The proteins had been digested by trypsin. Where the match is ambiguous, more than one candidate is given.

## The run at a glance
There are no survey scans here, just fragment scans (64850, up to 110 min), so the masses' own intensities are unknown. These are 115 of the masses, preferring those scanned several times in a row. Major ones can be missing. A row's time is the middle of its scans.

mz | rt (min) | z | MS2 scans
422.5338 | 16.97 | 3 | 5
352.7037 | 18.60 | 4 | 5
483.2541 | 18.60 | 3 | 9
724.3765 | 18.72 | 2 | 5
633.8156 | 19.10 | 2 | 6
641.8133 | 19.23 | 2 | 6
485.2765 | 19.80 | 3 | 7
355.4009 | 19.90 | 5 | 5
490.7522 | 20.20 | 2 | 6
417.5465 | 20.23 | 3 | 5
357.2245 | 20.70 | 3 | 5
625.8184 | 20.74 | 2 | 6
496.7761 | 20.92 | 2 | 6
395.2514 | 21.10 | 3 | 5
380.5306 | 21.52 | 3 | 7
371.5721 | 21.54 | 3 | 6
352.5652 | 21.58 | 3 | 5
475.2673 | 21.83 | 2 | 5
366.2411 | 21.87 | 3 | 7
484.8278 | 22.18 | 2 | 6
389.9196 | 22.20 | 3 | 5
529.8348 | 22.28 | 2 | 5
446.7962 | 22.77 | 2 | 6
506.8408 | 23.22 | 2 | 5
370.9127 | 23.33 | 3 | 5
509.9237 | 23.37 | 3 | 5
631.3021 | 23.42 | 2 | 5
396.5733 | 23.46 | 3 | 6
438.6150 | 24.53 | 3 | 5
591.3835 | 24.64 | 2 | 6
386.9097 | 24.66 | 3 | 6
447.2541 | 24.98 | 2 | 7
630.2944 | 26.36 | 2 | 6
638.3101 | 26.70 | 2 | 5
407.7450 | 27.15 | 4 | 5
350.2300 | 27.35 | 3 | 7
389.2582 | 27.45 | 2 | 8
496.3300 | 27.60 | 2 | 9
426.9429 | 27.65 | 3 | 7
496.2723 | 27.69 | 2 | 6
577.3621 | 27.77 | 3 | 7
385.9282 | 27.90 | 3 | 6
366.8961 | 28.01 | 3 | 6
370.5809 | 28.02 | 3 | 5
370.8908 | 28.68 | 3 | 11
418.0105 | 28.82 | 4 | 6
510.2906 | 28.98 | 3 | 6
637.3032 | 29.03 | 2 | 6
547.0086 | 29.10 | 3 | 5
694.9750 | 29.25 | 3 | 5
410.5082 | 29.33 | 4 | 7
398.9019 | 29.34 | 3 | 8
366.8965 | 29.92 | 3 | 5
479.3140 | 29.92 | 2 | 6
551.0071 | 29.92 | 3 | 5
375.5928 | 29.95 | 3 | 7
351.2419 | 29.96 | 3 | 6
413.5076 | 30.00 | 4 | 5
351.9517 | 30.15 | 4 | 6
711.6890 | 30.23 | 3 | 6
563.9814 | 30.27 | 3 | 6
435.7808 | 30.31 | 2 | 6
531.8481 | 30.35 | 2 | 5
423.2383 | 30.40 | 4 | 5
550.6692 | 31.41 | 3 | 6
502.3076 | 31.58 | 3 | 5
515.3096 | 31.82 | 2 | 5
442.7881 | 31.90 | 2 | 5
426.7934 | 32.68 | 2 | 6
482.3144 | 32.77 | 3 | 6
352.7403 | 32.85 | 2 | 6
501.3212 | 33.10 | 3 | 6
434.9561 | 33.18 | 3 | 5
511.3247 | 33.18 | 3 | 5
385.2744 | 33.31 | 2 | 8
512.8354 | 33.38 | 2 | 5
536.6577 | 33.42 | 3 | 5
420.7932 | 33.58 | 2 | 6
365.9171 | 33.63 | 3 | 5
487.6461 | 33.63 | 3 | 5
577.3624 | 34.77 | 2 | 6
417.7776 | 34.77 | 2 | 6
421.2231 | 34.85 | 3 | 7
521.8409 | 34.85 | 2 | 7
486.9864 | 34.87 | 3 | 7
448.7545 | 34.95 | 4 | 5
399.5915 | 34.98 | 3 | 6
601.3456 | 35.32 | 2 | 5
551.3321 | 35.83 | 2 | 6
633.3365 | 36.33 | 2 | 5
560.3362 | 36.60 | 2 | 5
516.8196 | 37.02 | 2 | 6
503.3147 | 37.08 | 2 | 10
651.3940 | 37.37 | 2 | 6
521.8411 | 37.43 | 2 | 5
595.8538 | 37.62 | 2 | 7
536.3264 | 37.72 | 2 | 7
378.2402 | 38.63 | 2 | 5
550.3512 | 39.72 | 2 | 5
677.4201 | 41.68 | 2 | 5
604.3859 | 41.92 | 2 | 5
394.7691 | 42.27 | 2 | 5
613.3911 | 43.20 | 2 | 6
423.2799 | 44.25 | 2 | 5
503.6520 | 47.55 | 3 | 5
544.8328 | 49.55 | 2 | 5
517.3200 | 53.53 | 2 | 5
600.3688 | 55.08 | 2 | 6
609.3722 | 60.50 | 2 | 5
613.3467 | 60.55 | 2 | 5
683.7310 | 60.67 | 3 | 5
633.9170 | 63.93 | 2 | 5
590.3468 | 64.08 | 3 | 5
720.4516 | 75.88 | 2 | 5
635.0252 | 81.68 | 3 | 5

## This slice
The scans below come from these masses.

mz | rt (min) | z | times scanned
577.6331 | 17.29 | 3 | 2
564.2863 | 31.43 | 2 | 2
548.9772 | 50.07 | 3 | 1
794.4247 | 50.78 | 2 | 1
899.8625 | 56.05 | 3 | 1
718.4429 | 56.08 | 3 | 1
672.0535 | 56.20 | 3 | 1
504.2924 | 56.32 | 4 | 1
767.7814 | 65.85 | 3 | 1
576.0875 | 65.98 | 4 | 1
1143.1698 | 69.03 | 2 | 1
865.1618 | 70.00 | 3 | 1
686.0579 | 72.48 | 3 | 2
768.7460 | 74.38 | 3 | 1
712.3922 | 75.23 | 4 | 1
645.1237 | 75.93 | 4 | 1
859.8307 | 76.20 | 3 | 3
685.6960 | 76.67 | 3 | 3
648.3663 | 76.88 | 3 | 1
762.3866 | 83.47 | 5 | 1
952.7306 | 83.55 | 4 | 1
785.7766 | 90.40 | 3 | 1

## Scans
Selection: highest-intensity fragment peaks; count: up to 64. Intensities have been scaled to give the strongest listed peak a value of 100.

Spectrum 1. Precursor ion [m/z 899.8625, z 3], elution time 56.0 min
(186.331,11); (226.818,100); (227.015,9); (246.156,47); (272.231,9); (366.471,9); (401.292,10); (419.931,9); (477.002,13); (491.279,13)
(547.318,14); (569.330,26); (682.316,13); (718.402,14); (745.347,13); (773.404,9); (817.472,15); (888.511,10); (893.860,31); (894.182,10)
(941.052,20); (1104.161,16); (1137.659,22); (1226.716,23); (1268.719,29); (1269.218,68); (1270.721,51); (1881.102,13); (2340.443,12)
First choice: [TMTpro]-ADLNVPVK[TMTpro]DGK[TMTpro]VTSDAR (high, 90%)
Labelled peaks:
246.156 y2
1137.659 y8
569.330 y8^2
1881.102 y12
941.052 y12^2
1104.161 y15^2
491.279 b2
718.402 b4
817.472 b5
1226.716 b15^2
893.860 prec-H2O^3
894.182 prec-NH3^3

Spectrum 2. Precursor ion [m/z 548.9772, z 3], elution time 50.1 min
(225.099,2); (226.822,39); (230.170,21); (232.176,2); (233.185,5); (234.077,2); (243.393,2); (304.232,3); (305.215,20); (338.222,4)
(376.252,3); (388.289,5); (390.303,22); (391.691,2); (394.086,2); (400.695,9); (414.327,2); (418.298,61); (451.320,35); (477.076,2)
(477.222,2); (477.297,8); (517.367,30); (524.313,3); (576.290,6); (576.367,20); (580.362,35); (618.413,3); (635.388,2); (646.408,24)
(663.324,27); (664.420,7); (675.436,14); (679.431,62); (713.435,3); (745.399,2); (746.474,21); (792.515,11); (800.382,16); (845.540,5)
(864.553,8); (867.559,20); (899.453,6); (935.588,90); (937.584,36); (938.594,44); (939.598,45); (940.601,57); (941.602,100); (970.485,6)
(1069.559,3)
First choice: [TMTpro]-ATVVAVHSVNMGR (very high, 99%)
Labelled peaks:
477.222 y4
576.290 y5
663.324 y6
800.382 y7
400.695 y7^2
899.453 y8
970.485 y9
1069.559 y10
376.252 b1
477.297 b2
576.367 b3
675.436 b4
746.474 b5
845.540 b6
391.691 y7-H2O^2
305.215 tag ion

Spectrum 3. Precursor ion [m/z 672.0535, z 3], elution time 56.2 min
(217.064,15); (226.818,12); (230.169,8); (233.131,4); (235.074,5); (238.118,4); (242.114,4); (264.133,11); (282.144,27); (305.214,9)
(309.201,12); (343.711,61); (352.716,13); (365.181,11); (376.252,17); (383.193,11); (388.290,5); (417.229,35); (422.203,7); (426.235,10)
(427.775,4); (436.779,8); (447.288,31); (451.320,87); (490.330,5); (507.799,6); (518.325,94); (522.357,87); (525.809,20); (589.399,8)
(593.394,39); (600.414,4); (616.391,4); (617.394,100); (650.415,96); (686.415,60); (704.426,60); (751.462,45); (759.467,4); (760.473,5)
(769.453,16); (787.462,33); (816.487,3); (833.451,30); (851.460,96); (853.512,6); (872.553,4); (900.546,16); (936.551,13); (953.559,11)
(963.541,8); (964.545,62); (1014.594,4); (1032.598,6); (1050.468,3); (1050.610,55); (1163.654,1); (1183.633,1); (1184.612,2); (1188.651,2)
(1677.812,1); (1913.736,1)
First choice: [TMTpro]-AAAVSM[Oxidation]IPTTTGAAK[TMTpro] (very high, 99%)
Labelled peaks:
451.320 y1
522.357 y2
593.394 y3
650.415 y4
751.462 y5
953.559 y7
1050.610 y8
525.809 y8^2
376.252 b1
447.288 b2
518.325 b3
617.394 b4
704.426 b5
851.460 b6
964.545 b7
1032.598 y8-H2O
686.415 b5-H2O
787.462 b6-CH4SO
833.451 b6-H2O
900.546 b7-CH4SO
490.330 a3
589.399 a4
936.551 a7
217.064 int SM[Oxidation]-H2O
235.074 int SM[Oxidation]
305.214 tag ion

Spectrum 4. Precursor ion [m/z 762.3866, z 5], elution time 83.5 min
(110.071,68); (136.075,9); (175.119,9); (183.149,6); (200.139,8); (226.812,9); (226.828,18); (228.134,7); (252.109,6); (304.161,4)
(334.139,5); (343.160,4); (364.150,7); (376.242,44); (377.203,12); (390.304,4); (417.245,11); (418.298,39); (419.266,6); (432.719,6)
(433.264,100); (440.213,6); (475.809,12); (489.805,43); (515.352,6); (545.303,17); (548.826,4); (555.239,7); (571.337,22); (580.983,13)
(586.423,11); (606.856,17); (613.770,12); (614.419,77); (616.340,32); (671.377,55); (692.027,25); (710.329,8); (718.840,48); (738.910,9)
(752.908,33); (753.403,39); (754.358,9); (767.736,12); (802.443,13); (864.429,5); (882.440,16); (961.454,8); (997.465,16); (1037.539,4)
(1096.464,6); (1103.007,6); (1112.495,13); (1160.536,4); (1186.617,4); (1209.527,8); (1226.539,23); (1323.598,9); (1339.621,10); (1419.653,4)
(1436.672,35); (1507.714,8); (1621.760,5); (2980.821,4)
First choice: [TMTpro]-LPVHNIYAEYVHFADLNAPLNDDEHAQLER (very high, 99%)
Labelled peaks:
175.119 y1
304.161 y2
417.245 y3
545.303 y4
616.340 y5
753.403 y6
377.203 y6^2
882.440 y7
997.465 y8
1112.495 y9
1226.539 y10
613.770 y10^2
1339.621 y11
1436.672 y12
718.840 y12^2
1507.714 y13
754.358 y13^2
1621.760 y14
1103.007 y19^2
418.298 b1
515.352 b2
614.419 b3
376.242 b4^2
433.264 b5^2
489.805 b6^2
571.337 b7^2
606.856 b8^2
671.377 b9^2
752.908 b10^2
802.443 b11^2
580.983 b12^3
1037.539 b15^2
692.027 b15^3
767.736 b17^3
1186.617 b18^2
864.429 y7-H2O
432.719 y7-H2O^2
1419.653 y12-NH3
710.329 y12-NH3^2
390.304 a1
586.423 a3
200.139 int NI-CO
228.134 int NI
252.109 int HN
334.139 int FAD
343.160 int DLN
364.150 int YAE
440.213 int PLND
555.239 int PLNDD
110.071 imm H
136.075 imm Y

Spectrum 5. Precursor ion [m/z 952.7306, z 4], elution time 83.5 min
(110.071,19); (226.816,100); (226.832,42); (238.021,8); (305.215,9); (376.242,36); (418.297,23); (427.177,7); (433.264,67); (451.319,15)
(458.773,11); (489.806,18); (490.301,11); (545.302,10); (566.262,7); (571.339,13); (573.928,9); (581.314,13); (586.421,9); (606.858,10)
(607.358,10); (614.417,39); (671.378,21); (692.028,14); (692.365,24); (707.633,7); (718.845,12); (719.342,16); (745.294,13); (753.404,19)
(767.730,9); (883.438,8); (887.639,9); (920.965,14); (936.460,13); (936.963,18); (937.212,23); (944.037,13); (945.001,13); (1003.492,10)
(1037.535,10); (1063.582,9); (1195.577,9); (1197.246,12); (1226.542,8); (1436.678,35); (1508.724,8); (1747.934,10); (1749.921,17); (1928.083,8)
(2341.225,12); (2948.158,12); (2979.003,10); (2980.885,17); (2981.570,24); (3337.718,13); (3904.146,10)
Same neutral mass as scan 4, at another charge and at about the same time. Shared peaks include scan 4's b15^2, b15^3, b17^3, y4, y6, y10, y12 and y12^2.
First choice: [TMTpro]-LPVHNIYAEYVHFADLNAPLNDDEHAQLER (high, 90%)
Labelled peaks:
545.302 y4
753.404 y6
1226.542 y10
1436.678 y12
718.845 y12^2
418.297 b1
614.417 b3
376.242 b4^2
433.264 b5^2
489.806 b6^2
571.339 b7^2
606.858 b8^2
671.378 b9^2
1037.535 b15^2
692.028 b15^3
767.730 b17^3
586.421 a3
110.071 imm H
305.215 tag ion
607.358 b8^2 M+1
692.365 b15^3 M+1
719.342 y12^2 M+1

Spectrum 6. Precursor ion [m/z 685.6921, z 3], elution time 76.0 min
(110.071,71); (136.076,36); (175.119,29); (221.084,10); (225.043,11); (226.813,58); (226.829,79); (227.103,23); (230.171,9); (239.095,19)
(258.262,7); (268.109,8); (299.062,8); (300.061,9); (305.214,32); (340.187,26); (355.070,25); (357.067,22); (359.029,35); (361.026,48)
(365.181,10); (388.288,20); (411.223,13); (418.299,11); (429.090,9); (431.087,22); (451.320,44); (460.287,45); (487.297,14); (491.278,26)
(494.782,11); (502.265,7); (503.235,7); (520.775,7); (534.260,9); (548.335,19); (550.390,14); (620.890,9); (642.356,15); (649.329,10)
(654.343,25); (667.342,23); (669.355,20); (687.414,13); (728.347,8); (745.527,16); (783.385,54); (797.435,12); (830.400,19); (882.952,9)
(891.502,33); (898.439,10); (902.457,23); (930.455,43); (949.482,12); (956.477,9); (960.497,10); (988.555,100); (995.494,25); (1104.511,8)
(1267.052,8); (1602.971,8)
First choice: [TMTpro]-ADYEFHPGFSLVVGGR (very high, 99%)
Labelled peaks:
175.119 y1
487.297 y5
687.414 y7
891.502 y9
988.555 y10
494.782 y10^2
491.278 b2
654.343 b3
783.385 b4
930.455 b5
534.260 b6^2
728.347 b10^2
902.457 a5
502.265 int PGFSL
110.071 imm H
136.076 imm Y
305.214 tag ion

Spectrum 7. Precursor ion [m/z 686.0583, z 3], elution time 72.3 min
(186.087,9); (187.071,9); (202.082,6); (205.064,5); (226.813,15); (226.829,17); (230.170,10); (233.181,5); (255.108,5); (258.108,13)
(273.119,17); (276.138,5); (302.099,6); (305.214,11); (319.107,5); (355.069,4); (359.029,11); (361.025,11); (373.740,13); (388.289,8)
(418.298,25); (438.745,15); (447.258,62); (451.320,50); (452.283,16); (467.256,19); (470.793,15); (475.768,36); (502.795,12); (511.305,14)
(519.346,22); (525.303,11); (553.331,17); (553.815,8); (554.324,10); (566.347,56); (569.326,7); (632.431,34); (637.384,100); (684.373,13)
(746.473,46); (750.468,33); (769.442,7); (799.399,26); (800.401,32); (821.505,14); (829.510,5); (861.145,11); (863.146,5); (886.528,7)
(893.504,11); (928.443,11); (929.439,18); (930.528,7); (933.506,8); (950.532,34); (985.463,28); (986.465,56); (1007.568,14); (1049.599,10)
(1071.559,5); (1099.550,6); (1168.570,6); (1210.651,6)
First choice: [TMTpro]-ITLNM[Oxidation]GVGEAIADK[TMTpro] (very high, 98%)
Labelled peaks:
451.320 y1
566.347 y2
637.384 y3
750.468 y4
821.505 y5
1007.568 y7
418.298 b1
519.346 b2
632.431 b3
746.473 b4
893.504 b5
950.532 b6
1049.599 b7
829.510 b5-CH4SO
886.528 b6-CH4SO
933.506 b6-NH3
187.071 int GE
205.064 int M[Oxidation]G
258.108 int GEA
319.107 int NM[Oxidation]G
305.214 tag ion

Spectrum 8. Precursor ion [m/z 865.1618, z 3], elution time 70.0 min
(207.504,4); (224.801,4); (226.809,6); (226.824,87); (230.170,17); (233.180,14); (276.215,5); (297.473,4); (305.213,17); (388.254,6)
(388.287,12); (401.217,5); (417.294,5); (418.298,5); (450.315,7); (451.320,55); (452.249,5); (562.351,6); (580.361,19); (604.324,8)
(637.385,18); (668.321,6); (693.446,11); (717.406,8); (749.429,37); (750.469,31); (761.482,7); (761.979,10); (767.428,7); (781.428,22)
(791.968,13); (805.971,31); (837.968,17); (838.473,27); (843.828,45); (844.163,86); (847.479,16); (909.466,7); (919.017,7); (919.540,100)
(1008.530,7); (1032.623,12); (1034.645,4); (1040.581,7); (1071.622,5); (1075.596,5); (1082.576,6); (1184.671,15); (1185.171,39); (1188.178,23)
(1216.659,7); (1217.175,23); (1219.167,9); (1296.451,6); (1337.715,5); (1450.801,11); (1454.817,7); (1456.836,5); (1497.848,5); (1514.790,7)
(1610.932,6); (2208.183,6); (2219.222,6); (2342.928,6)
First choice: [TMTpro]-M[Oxidation]SELQYGK[TMTpro]IPELEK[TMTpro] (very high, 99%)
Labelled peaks:
451.320 y1
580.361 y2
693.446 y3
919.540 y5
1032.623 y6
761.482 y8^2
1071.622 y13^2
452.249 b1
668.321 b3
909.466 b5
781.428 b8^2
837.968 b9^2
562.351 y2-H2O
604.324 b3-CH4SO
717.406 b4-CH4SO
1008.530 b6-CH4SO
1497.848 b8-CH4SO
1610.932 b9-CH4SO
843.828 prec-CH4SO^3
305.213 tag ion
761.979 y8^2 M+1
838.473 b9^2 M+1
844.163 prec-CH4SO^3 M+1

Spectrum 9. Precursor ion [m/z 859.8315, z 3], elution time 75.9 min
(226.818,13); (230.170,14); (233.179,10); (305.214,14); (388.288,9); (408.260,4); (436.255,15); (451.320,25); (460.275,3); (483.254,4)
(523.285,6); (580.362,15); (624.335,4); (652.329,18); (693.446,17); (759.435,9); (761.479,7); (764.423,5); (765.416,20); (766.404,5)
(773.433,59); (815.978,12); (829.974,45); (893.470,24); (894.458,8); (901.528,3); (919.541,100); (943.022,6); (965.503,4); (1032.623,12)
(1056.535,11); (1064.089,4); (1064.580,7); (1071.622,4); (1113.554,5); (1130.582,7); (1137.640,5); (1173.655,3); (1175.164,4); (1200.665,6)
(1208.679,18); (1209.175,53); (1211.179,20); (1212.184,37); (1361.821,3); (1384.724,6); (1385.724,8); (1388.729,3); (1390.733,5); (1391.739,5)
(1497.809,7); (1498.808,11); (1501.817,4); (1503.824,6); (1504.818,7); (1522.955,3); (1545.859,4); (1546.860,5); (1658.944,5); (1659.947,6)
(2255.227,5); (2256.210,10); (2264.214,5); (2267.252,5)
Relative to scan 8, this peptide measures about 15.99 Da lighter. The peaks in common include scan 8's y1, y2, y3, y5, y6, y8^2 and y13^2. Shifted by that mass, divided by the ion's charge: that scan's b1 to 436.255, b3 to 652.329, b5 to 893.470, b8^2 to 773.433, b9^2 to 829.974.
First choice: [TMTpro]-MSELQYGK[TMTpro]IPELEK[TMTpro] (very high, 99%)
Labelled peaks:
451.320 y1
580.362 y2
693.446 y3
919.541 y5
460.275 y5^2
1032.623 y6
761.479 y8^2
1071.622 y13^2
436.255 b1
523.285 b2
652.329 b3
765.416 b4
893.470 b5
1056.535 b6
1113.554 b7
1545.859 b8
773.433 b8^2
1658.944 b9
829.974 b9^2
943.022 b11^2
1064.089 b13^2
901.528 y5-H2O
764.423 b8-H2O^2
408.260 a1
624.335 a3
305.214 tag ion
1546.860 b8 M+1
1659.947 b9 M+1

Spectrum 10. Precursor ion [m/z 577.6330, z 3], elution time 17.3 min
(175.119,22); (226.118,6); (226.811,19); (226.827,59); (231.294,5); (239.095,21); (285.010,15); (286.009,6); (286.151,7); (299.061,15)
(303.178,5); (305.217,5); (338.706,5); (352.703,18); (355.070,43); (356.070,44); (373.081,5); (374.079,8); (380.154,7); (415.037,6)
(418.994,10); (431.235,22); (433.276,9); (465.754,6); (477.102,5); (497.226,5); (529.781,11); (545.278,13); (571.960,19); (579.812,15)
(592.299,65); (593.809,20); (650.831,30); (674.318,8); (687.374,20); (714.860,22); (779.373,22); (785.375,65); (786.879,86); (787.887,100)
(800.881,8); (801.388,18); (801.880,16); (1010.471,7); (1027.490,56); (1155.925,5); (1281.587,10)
First choice: [TMTpro]-QDRPQ[Deamidated]QQNQQR (high, 90%)
Labelled peaks:
175.119 y1
303.178 y2
431.235 y3
545.278 y4
801.388 y6
1027.490 y8
592.299 y9^2
433.276 b1
352.703 b3^2
465.754 b5^2
529.781 b6^2
593.809 b7^2
650.831 b8^2
714.860 b9^2
286.151 y2-NH3
1010.471 y8-NH3
1281.587 y10-NH3
687.374 b3-NH3
571.960 prec-NH3^3

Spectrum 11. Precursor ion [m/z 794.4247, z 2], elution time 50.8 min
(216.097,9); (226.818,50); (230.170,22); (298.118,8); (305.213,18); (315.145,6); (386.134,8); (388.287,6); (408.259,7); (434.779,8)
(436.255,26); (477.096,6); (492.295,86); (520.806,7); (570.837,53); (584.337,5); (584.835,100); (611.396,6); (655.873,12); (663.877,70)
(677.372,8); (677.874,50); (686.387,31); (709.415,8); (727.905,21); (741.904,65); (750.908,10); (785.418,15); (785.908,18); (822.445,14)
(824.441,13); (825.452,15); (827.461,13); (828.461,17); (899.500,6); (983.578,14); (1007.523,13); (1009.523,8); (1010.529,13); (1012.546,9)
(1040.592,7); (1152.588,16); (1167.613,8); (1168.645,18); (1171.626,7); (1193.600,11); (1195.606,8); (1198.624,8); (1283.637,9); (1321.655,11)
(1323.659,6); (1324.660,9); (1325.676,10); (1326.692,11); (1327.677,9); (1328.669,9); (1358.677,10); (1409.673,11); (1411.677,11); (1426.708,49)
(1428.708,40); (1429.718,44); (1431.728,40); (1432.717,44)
First choice: [TMTpro]-MK[TMTpro]DGQWQS (very high, 98%)
Labelled peaks:
1152.588 y7
436.255 b1
983.578 b3
520.806 b4^2
584.835 b5^2
677.874 b6^2
741.904 b7^2
216.097 y2-H2O
408.259 a1
785.418 prec-H2O^2
785.908 prec-NH3^2
305.213 tag ion

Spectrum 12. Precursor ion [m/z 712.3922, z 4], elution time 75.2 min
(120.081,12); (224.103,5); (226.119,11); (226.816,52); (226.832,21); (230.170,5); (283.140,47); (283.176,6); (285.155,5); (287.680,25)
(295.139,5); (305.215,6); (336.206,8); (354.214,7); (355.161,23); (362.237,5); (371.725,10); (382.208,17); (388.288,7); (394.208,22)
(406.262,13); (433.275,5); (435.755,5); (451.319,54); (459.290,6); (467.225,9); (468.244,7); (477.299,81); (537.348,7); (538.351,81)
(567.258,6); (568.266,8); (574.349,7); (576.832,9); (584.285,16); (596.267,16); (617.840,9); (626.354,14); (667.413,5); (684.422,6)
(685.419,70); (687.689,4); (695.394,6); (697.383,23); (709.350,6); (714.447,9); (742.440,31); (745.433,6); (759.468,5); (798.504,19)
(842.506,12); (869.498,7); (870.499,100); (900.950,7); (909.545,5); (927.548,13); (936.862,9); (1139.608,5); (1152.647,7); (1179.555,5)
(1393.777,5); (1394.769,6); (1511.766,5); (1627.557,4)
First choice: [TMTpro]-TAPPAQPGQVMAPGSPQELFSK[TMTpro] (very high, 99%)
Labelled peaks:
451.319 y1
538.351 y2
685.419 y3
798.504 y4
927.548 y5
576.832 y7^2
697.383 y10^2
406.262 b1
477.299 b2
574.349 b3
742.440 b5
870.499 b6
667.413 y3-H2O
459.290 b2-H2O
714.447 a5
842.506 a6
226.119 int QP
283.140 int QPG
285.155 int GQV
355.161 int PQE
382.208 int PGQV
394.208 int PPAQ
467.225 int PGSPQ
468.244 int PQEL
584.285 int PGQVMA
596.267 int PGSPQE
120.081 imm F
305.215 tag ion

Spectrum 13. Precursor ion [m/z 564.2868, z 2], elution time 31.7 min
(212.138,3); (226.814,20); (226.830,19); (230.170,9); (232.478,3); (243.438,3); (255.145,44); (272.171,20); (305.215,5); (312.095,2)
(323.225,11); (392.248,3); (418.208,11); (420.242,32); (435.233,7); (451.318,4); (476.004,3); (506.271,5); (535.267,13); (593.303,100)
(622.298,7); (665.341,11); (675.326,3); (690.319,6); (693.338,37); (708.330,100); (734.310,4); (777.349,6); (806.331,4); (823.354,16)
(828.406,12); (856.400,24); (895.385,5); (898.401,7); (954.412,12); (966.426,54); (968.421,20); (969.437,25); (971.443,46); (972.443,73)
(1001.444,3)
First choice: [TMTpro]-N[Deamidated]DSAYPR (very high, 99%)
Labelled peaks:
272.171 y2
435.233 y3
506.271 y4
593.303 y5
708.330 y6
420.242 b1
535.267 b2
622.298 b3
693.338 b4
856.400 b5
255.145 y2-NH3
418.208 y3-NH3
690.319 y6-H2O
675.326 b4-H2O
392.248 a1
665.341 a4
828.406 a5
305.215 tag ion

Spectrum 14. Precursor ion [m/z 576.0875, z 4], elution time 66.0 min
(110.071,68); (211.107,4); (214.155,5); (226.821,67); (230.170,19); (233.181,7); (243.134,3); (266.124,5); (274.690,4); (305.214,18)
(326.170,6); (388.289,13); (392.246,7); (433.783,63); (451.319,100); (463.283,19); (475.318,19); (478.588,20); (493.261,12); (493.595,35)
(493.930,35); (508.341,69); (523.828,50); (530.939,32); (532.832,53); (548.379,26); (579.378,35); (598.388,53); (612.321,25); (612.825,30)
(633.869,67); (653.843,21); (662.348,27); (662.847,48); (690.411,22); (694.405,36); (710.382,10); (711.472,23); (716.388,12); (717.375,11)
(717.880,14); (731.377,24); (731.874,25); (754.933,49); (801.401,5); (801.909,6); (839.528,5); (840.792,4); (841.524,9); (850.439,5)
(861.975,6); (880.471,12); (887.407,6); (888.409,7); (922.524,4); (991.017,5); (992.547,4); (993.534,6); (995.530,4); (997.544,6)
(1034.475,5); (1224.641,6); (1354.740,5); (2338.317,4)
First choice: [TMTpro]-EK[TMTpro]PTW[Oxidation]LEVDAGK[TMTpro] (moderate, 75%)
Labelled peaks:
451.319 y1
508.341 y2
579.378 y3
694.405 y4
922.524 y6
433.783 b2^2
532.832 b4^2
633.869 b5^2
690.411 b6^2
754.933 b7^2
861.975 b9^2
523.828 b4-H2O^2
305.214 tag ion

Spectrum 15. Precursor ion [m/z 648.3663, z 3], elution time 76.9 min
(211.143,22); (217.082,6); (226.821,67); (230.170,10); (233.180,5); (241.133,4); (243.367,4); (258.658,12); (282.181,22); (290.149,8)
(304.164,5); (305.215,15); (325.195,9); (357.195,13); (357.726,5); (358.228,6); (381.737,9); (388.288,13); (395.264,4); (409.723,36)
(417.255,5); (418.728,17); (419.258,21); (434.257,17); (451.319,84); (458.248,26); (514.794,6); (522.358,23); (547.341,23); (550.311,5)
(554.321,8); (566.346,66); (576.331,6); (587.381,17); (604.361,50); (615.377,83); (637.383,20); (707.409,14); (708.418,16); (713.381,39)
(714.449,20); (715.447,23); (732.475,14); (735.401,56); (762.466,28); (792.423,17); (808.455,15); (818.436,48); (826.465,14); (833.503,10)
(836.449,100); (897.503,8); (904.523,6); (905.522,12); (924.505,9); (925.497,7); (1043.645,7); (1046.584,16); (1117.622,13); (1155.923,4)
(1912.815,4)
First choice: [TMTpro]-EIGMTPLALM[Oxidation]DK[TMTpro] (very high, 99%)
Labelled peaks:
451.319 y1
566.346 y2
713.381 y3
357.195 y3^2
826.465 y4
897.503 y5
554.321 y7^2
434.257 b1
547.341 b2
604.361 b3
735.401 b4
836.449 b5
1046.584 b7
1117.622 b8
325.195 y3-CH4SO^2
762.466 y4-CH4SO
808.455 y4-H2O
833.503 y5-CH4SO
1043.645 y7-CH4SO
818.436 b5-H2O
707.409 a4
211.143 int PL
282.181 int PLA
395.264 int PLAL
305.215 tag ion

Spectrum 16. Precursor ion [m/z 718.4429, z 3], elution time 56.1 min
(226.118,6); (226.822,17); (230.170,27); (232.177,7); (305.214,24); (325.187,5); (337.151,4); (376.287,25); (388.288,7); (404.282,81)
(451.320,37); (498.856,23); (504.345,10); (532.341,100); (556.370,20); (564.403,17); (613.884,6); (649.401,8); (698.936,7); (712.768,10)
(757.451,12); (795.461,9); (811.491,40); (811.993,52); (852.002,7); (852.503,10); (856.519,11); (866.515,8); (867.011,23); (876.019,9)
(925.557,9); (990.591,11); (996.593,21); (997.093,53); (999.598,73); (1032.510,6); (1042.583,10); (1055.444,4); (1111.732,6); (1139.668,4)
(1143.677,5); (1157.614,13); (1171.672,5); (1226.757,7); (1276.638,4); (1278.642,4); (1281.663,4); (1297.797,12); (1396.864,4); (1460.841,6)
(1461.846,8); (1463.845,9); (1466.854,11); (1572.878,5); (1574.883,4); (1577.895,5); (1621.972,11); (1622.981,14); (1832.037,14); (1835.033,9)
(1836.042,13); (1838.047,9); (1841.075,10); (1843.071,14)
First choice: [TMTpro]-VQPQVADDK[TMTpro]LK[TMTpro] (very high, 99%)
Labelled peaks:
451.320 y1
564.403 y2
498.856 y3^2
1111.732 y4
556.370 y4^2
1226.757 y5
613.884 y5^2
1297.797 y6
649.401 y6^2
1396.864 y7
698.936 y7^2
1621.972 y9
811.491 y9^2
404.282 b1
532.341 b2
757.451 b4
856.519 b5
1042.583 b7
1157.614 b8
795.461 b9^2
852.002 b10^2
866.515 y10-H2O^2
867.011 y10-NH3^2
1572.878 b9-NH3
376.287 a1
504.345 a2
712.768 prec-NH3^3
226.118 int QP
325.187 int PQV
305.214 tag ion
811.993 y9^2 M+1
852.503 b10^2 M+1
1622.981 y9 M+1

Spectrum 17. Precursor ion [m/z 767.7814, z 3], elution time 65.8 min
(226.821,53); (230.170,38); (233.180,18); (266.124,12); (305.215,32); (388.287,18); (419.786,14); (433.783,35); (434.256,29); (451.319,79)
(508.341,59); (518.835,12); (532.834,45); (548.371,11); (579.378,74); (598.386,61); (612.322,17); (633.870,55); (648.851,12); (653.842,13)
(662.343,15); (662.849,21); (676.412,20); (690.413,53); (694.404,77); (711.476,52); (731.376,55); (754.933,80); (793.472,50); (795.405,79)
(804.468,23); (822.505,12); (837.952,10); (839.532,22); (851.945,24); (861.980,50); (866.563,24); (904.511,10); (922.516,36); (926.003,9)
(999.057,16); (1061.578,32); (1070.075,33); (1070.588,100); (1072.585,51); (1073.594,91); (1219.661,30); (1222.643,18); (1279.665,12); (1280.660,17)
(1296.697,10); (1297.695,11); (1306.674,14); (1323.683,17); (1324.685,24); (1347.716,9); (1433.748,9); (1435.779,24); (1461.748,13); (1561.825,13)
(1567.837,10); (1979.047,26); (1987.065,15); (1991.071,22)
First choice: [TMTpro]-EK[TMTpro]PTW[Oxidation]LEVDAGK[TMTpro] (high, 90%)
Labelled peaks:
451.319 y1
508.341 y2
579.378 y3
694.404 y4
793.472 y5
922.516 y6
1435.779 y10
434.256 b1
866.563 b2
433.783 b2^2
532.834 b4^2
633.870 b5^2
690.413 b6^2
754.933 b7^2
804.468 b8^2
861.980 b9^2
926.003 b11^2
904.511 y6-H2O
1219.661 y8-H2O
305.215 tag ion

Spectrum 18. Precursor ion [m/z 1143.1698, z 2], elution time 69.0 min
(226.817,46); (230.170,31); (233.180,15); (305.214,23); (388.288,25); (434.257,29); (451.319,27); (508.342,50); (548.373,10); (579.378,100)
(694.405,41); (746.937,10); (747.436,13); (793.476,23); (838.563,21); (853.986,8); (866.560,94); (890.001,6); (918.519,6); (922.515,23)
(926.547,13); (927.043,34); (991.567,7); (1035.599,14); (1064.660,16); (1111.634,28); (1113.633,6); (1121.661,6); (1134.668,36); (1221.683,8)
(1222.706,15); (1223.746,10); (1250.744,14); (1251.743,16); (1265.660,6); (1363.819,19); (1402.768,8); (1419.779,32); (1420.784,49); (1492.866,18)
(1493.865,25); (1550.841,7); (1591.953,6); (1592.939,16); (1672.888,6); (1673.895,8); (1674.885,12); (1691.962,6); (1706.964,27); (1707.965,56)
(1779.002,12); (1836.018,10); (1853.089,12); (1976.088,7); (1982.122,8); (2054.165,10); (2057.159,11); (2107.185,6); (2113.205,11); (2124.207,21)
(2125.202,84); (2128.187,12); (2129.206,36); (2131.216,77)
Compared with scan 17, the neutral mass is about 16.00 Da lighter. Recurring here: that scan's b1, b2, y1, y2, y3, y4, y5 and y6. Shifted by that mass, divided by the ion's charge: scan 17's b7^2 to 746.937, b9^2 to 853.986, y10 to 1419.779.
First choice: [TMTpro]-EK[TMTpro]PTWLEVDAGK[TMTpro] (very high, 99%)
Labelled peaks:
451.319 y1
508.342 y2
579.378 y3
694.405 y4
793.476 y5
922.515 y6
1035.599 y7
1221.683 y8
1419.779 y10
926.547 y11^2
434.257 b1
866.560 b2
1064.660 b4
1250.744 b5
1363.819 b6
1492.866 b7
746.937 b7^2
1706.964 b9
853.986 b9^2
1402.768 y10-NH3
838.563 a2
1134.668 prec-NH3^2
305.214 tag ion
747.436 b7^2 M+1
1251.743 b5 M+1
1420.784 y10 M+1
1493.865 b7 M+1

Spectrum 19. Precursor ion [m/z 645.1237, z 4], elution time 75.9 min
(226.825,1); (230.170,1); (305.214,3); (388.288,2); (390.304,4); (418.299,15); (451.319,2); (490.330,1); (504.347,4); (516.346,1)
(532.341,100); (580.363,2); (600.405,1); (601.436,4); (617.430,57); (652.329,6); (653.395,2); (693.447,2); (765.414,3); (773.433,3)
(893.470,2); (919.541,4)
The same neutral mass as scan 9, at another charge and at about the same time. Recurring here: scan 9's b3, b4, b5, b8^2, y1, y2, y3 and y5.
First choice: [TMTpro]-MSELQYGK[TMTpro]IPELEK[TMTpro] (high, 90%)
Labelled peaks:
451.319 y1
580.363 y2
693.447 y3
919.541 y5
652.329 b3
765.414 b4
893.470 b5
773.433 b8^2
305.214 tag ion

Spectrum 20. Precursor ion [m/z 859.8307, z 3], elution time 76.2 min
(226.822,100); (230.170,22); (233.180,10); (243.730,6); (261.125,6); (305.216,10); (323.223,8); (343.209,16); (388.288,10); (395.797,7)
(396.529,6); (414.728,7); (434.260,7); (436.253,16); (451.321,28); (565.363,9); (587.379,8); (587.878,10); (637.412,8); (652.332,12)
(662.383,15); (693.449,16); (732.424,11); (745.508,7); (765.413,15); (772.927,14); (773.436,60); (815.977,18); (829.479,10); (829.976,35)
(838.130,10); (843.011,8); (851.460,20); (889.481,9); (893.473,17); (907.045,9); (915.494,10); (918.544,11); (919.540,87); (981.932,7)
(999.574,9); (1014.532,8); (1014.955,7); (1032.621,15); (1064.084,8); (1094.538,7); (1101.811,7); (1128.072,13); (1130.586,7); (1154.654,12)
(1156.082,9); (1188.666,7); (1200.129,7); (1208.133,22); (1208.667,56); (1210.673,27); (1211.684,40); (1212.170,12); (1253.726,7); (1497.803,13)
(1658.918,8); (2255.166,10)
Same precursor as scan 9 and at about the same time. Shared peaks include that scan's b8^2, b9, b9^2, b13^2, y1, y3, y5 and y6.
First choice: [TMTpro]-MSELQYGK[TMTpro]IPELEK[TMTpro] (very high, 99%)
Labelled peaks:
451.321 y1
693.449 y3
919.540 y5
1032.621 y6
843.011 y9^2
907.045 y10^2
436.253 b1
652.332 b3
765.413 b4
893.473 b5
773.436 b8^2
1658.918 b9
829.976 b9^2
999.574 b12^2
1064.084 b13^2
305.216 tag ion

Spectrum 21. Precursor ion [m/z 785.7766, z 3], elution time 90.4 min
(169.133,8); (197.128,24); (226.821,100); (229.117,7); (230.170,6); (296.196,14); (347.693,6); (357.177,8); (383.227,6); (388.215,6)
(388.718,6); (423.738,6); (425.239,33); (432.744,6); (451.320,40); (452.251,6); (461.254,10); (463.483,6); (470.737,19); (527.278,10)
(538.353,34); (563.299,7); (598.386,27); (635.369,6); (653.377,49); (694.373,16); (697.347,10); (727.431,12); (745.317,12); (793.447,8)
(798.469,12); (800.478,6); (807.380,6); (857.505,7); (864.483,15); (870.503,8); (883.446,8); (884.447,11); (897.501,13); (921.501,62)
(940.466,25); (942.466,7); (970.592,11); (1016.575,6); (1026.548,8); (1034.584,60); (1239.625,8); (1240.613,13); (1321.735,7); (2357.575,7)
First choice: [TMTpro]-M[Oxidation]IEVAGIPVVELMDSK[TMTpro] (very high, 99%)
Labelled peaks:
451.320 y1
538.353 y2
653.377 y3
897.501 y5
1026.548 y6
1321.735 y9
452.251 b1
694.373 b3
793.447 b4
864.483 b5
921.501 b6
1034.584 b7
635.369 y3-H2O
800.478 b5-CH4SO
857.505 b6-CH4SO
970.592 b7-CH4SO
1016.575 b7-H2O
169.133 int PV-CO
197.128 int PV
229.117 int EV
296.196 int PVV
357.177 int EVAG
425.239 int PVVE
Likely interfering peptide: [TMTpro]-NDYSVGLADVFAAEFK[TMTpro] (3+), giving y2 598.386, b3 697.347, y3 727.431, y4 798.469, b5 883.446, b6 940.466, b9 1239.625

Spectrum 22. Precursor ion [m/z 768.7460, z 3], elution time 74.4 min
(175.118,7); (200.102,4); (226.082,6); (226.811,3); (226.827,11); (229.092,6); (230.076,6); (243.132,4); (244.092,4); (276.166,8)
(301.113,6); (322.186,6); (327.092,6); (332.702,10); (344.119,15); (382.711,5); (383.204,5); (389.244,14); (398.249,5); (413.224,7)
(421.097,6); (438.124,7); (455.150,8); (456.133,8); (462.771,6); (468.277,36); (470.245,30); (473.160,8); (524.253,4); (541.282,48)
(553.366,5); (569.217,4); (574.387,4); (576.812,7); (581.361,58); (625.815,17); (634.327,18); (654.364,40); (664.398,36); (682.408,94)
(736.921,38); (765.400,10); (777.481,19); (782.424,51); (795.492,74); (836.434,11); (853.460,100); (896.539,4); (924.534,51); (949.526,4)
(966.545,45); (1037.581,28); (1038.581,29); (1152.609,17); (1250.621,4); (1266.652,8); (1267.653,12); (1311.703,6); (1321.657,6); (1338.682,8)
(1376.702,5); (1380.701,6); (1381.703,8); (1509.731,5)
First choice: [TMTpro]-YITIENNDALAQLAGHTR (very high, 99%)
Labelled peaks:
175.118 y1
276.166 y2
413.224 y3
470.245 y4
541.282 y5
654.364 y6
782.424 y7
853.460 y8
966.545 y9
1037.581 y10
576.812 y11^2
1266.652 y12
1380.701 y13
1509.731 y14
468.277 b1
581.361 b2
682.408 b3
795.492 b4
924.534 b5
1038.581 b6
1152.609 b7
1267.653 b8
1338.682 b9
524.253 y5-NH3
765.400 y7-NH3
382.711 y7-H2O^2
383.204 y7-NH3^2
836.434 y8-NH3
949.526 y9-NH3
664.398 b3-H2O
777.481 b4-H2O
1250.621 b8-NH3
1321.657 b9-NH3
553.366 a2
896.539 a5
200.102 int AQ
226.082 int EN-H2O
229.092 int NN
230.076 int ND
243.132 int IE
244.092 int EN
301.113 int NDA
344.119 int NND
473.160 int ENND
1381.703 y13 M+1

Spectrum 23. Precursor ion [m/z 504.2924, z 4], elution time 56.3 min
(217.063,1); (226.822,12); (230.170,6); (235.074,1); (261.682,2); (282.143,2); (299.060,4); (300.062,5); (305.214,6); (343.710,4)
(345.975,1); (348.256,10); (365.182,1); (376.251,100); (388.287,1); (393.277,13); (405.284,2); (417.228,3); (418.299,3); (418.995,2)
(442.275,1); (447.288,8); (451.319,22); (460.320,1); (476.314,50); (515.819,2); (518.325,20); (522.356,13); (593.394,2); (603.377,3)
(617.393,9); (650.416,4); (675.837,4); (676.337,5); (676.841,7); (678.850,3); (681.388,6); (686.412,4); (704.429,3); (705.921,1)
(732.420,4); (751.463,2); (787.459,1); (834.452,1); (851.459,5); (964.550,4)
Same neutral mass as scan 3, in a different charge state and at about the same time. Recurring here: scan 3's b5, b6, b7, y1, y2, y3, y4 and y5.
First choice: [TMTpro]-AAAVSM[Oxidation]IPTTTGAAK[TMTpro] (very high, 99%)
Labelled peaks:
451.319 y1
522.356 y2
261.682 y2^2
593.394 y3
650.416 y4
751.463 y5
376.251 b1
447.288 b2
518.325 b3
617.393 b4
704.429 b5
851.459 b6
964.550 b7
686.412 b5-H2O
787.459 b6-CH4SO
348.256 a1
217.063 int SM[Oxidation]-H2O
235.074 int SM[Oxidation]
305.214 tag ion

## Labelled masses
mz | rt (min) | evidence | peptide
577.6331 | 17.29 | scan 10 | [TMTpro]-QDRPQ[Deamidated]QQNQQR
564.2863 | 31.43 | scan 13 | [TMTpro]-N[Deamidated]DSAYPR
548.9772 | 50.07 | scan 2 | [TMTpro]-ATVVAVHSVNMGR
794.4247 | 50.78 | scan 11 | [TMTpro]-MK[TMTpro]DGQWQS
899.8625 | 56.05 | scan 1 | [TMTpro]-ADLNVPVK[TMTpro]DGK[TMTpro]VTSDAR
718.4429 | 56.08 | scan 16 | [TMTpro]-VQPQVADDK[TMTpro]LK[TMTpro]
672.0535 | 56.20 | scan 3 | [TMTpro]-AAAVSM[Oxidation]IPTTTGAAK[TMTpro]
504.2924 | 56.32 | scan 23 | [TMTpro]-AAAVSM[Oxidation]IPTTTGAAK[TMTpro]
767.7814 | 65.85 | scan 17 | [TMTpro]-EK[TMTpro]PTW[Oxidation]LEVDAGK[TMTpro]
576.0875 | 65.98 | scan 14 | [TMTpro]-EK[TMTpro]PTW[Oxidation]LEVDAGK[TMTpro] (uncertain)
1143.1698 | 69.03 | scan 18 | [TMTpro]-EK[TMTpro]PTWLEVDAGK[TMTpro]
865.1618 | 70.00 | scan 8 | [TMTpro]-M[Oxidation]SELQYGK[TMTpro]IPELEK[TMTpro]
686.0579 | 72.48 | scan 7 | [TMTpro]-ITLNM[Oxidation]GVGEAIADK[TMTpro]
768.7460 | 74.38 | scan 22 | [TMTpro]-YITIENNDALAQLAGHTR
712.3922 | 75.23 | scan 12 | [TMTpro]-TAPPAQPGQVMAPGSPQELFSK[TMTpro]
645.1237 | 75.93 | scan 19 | [TMTpro]-MSELQYGK[TMTpro]IPELEK[TMTpro]
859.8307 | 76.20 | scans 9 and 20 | [TMTpro]-MSELQYGK[TMTpro]IPELEK[TMTpro]
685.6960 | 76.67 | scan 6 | [TMTpro]-ADYEFHPGFSLVVGGR
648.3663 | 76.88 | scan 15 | [TMTpro]-EIGMTPLALM[Oxidation]DK[TMTpro]
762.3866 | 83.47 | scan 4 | [TMTpro]-LPVHNIYAEYVHFADLNAPLNDDEHAQLER
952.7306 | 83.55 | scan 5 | [TMTpro]-LPVHNIYAEYVHFADLNAPLNDDEHAQLER
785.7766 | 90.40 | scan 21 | [TMTpro]-M[Oxidation]IEVAGIPVVELMDSK[TMTpro]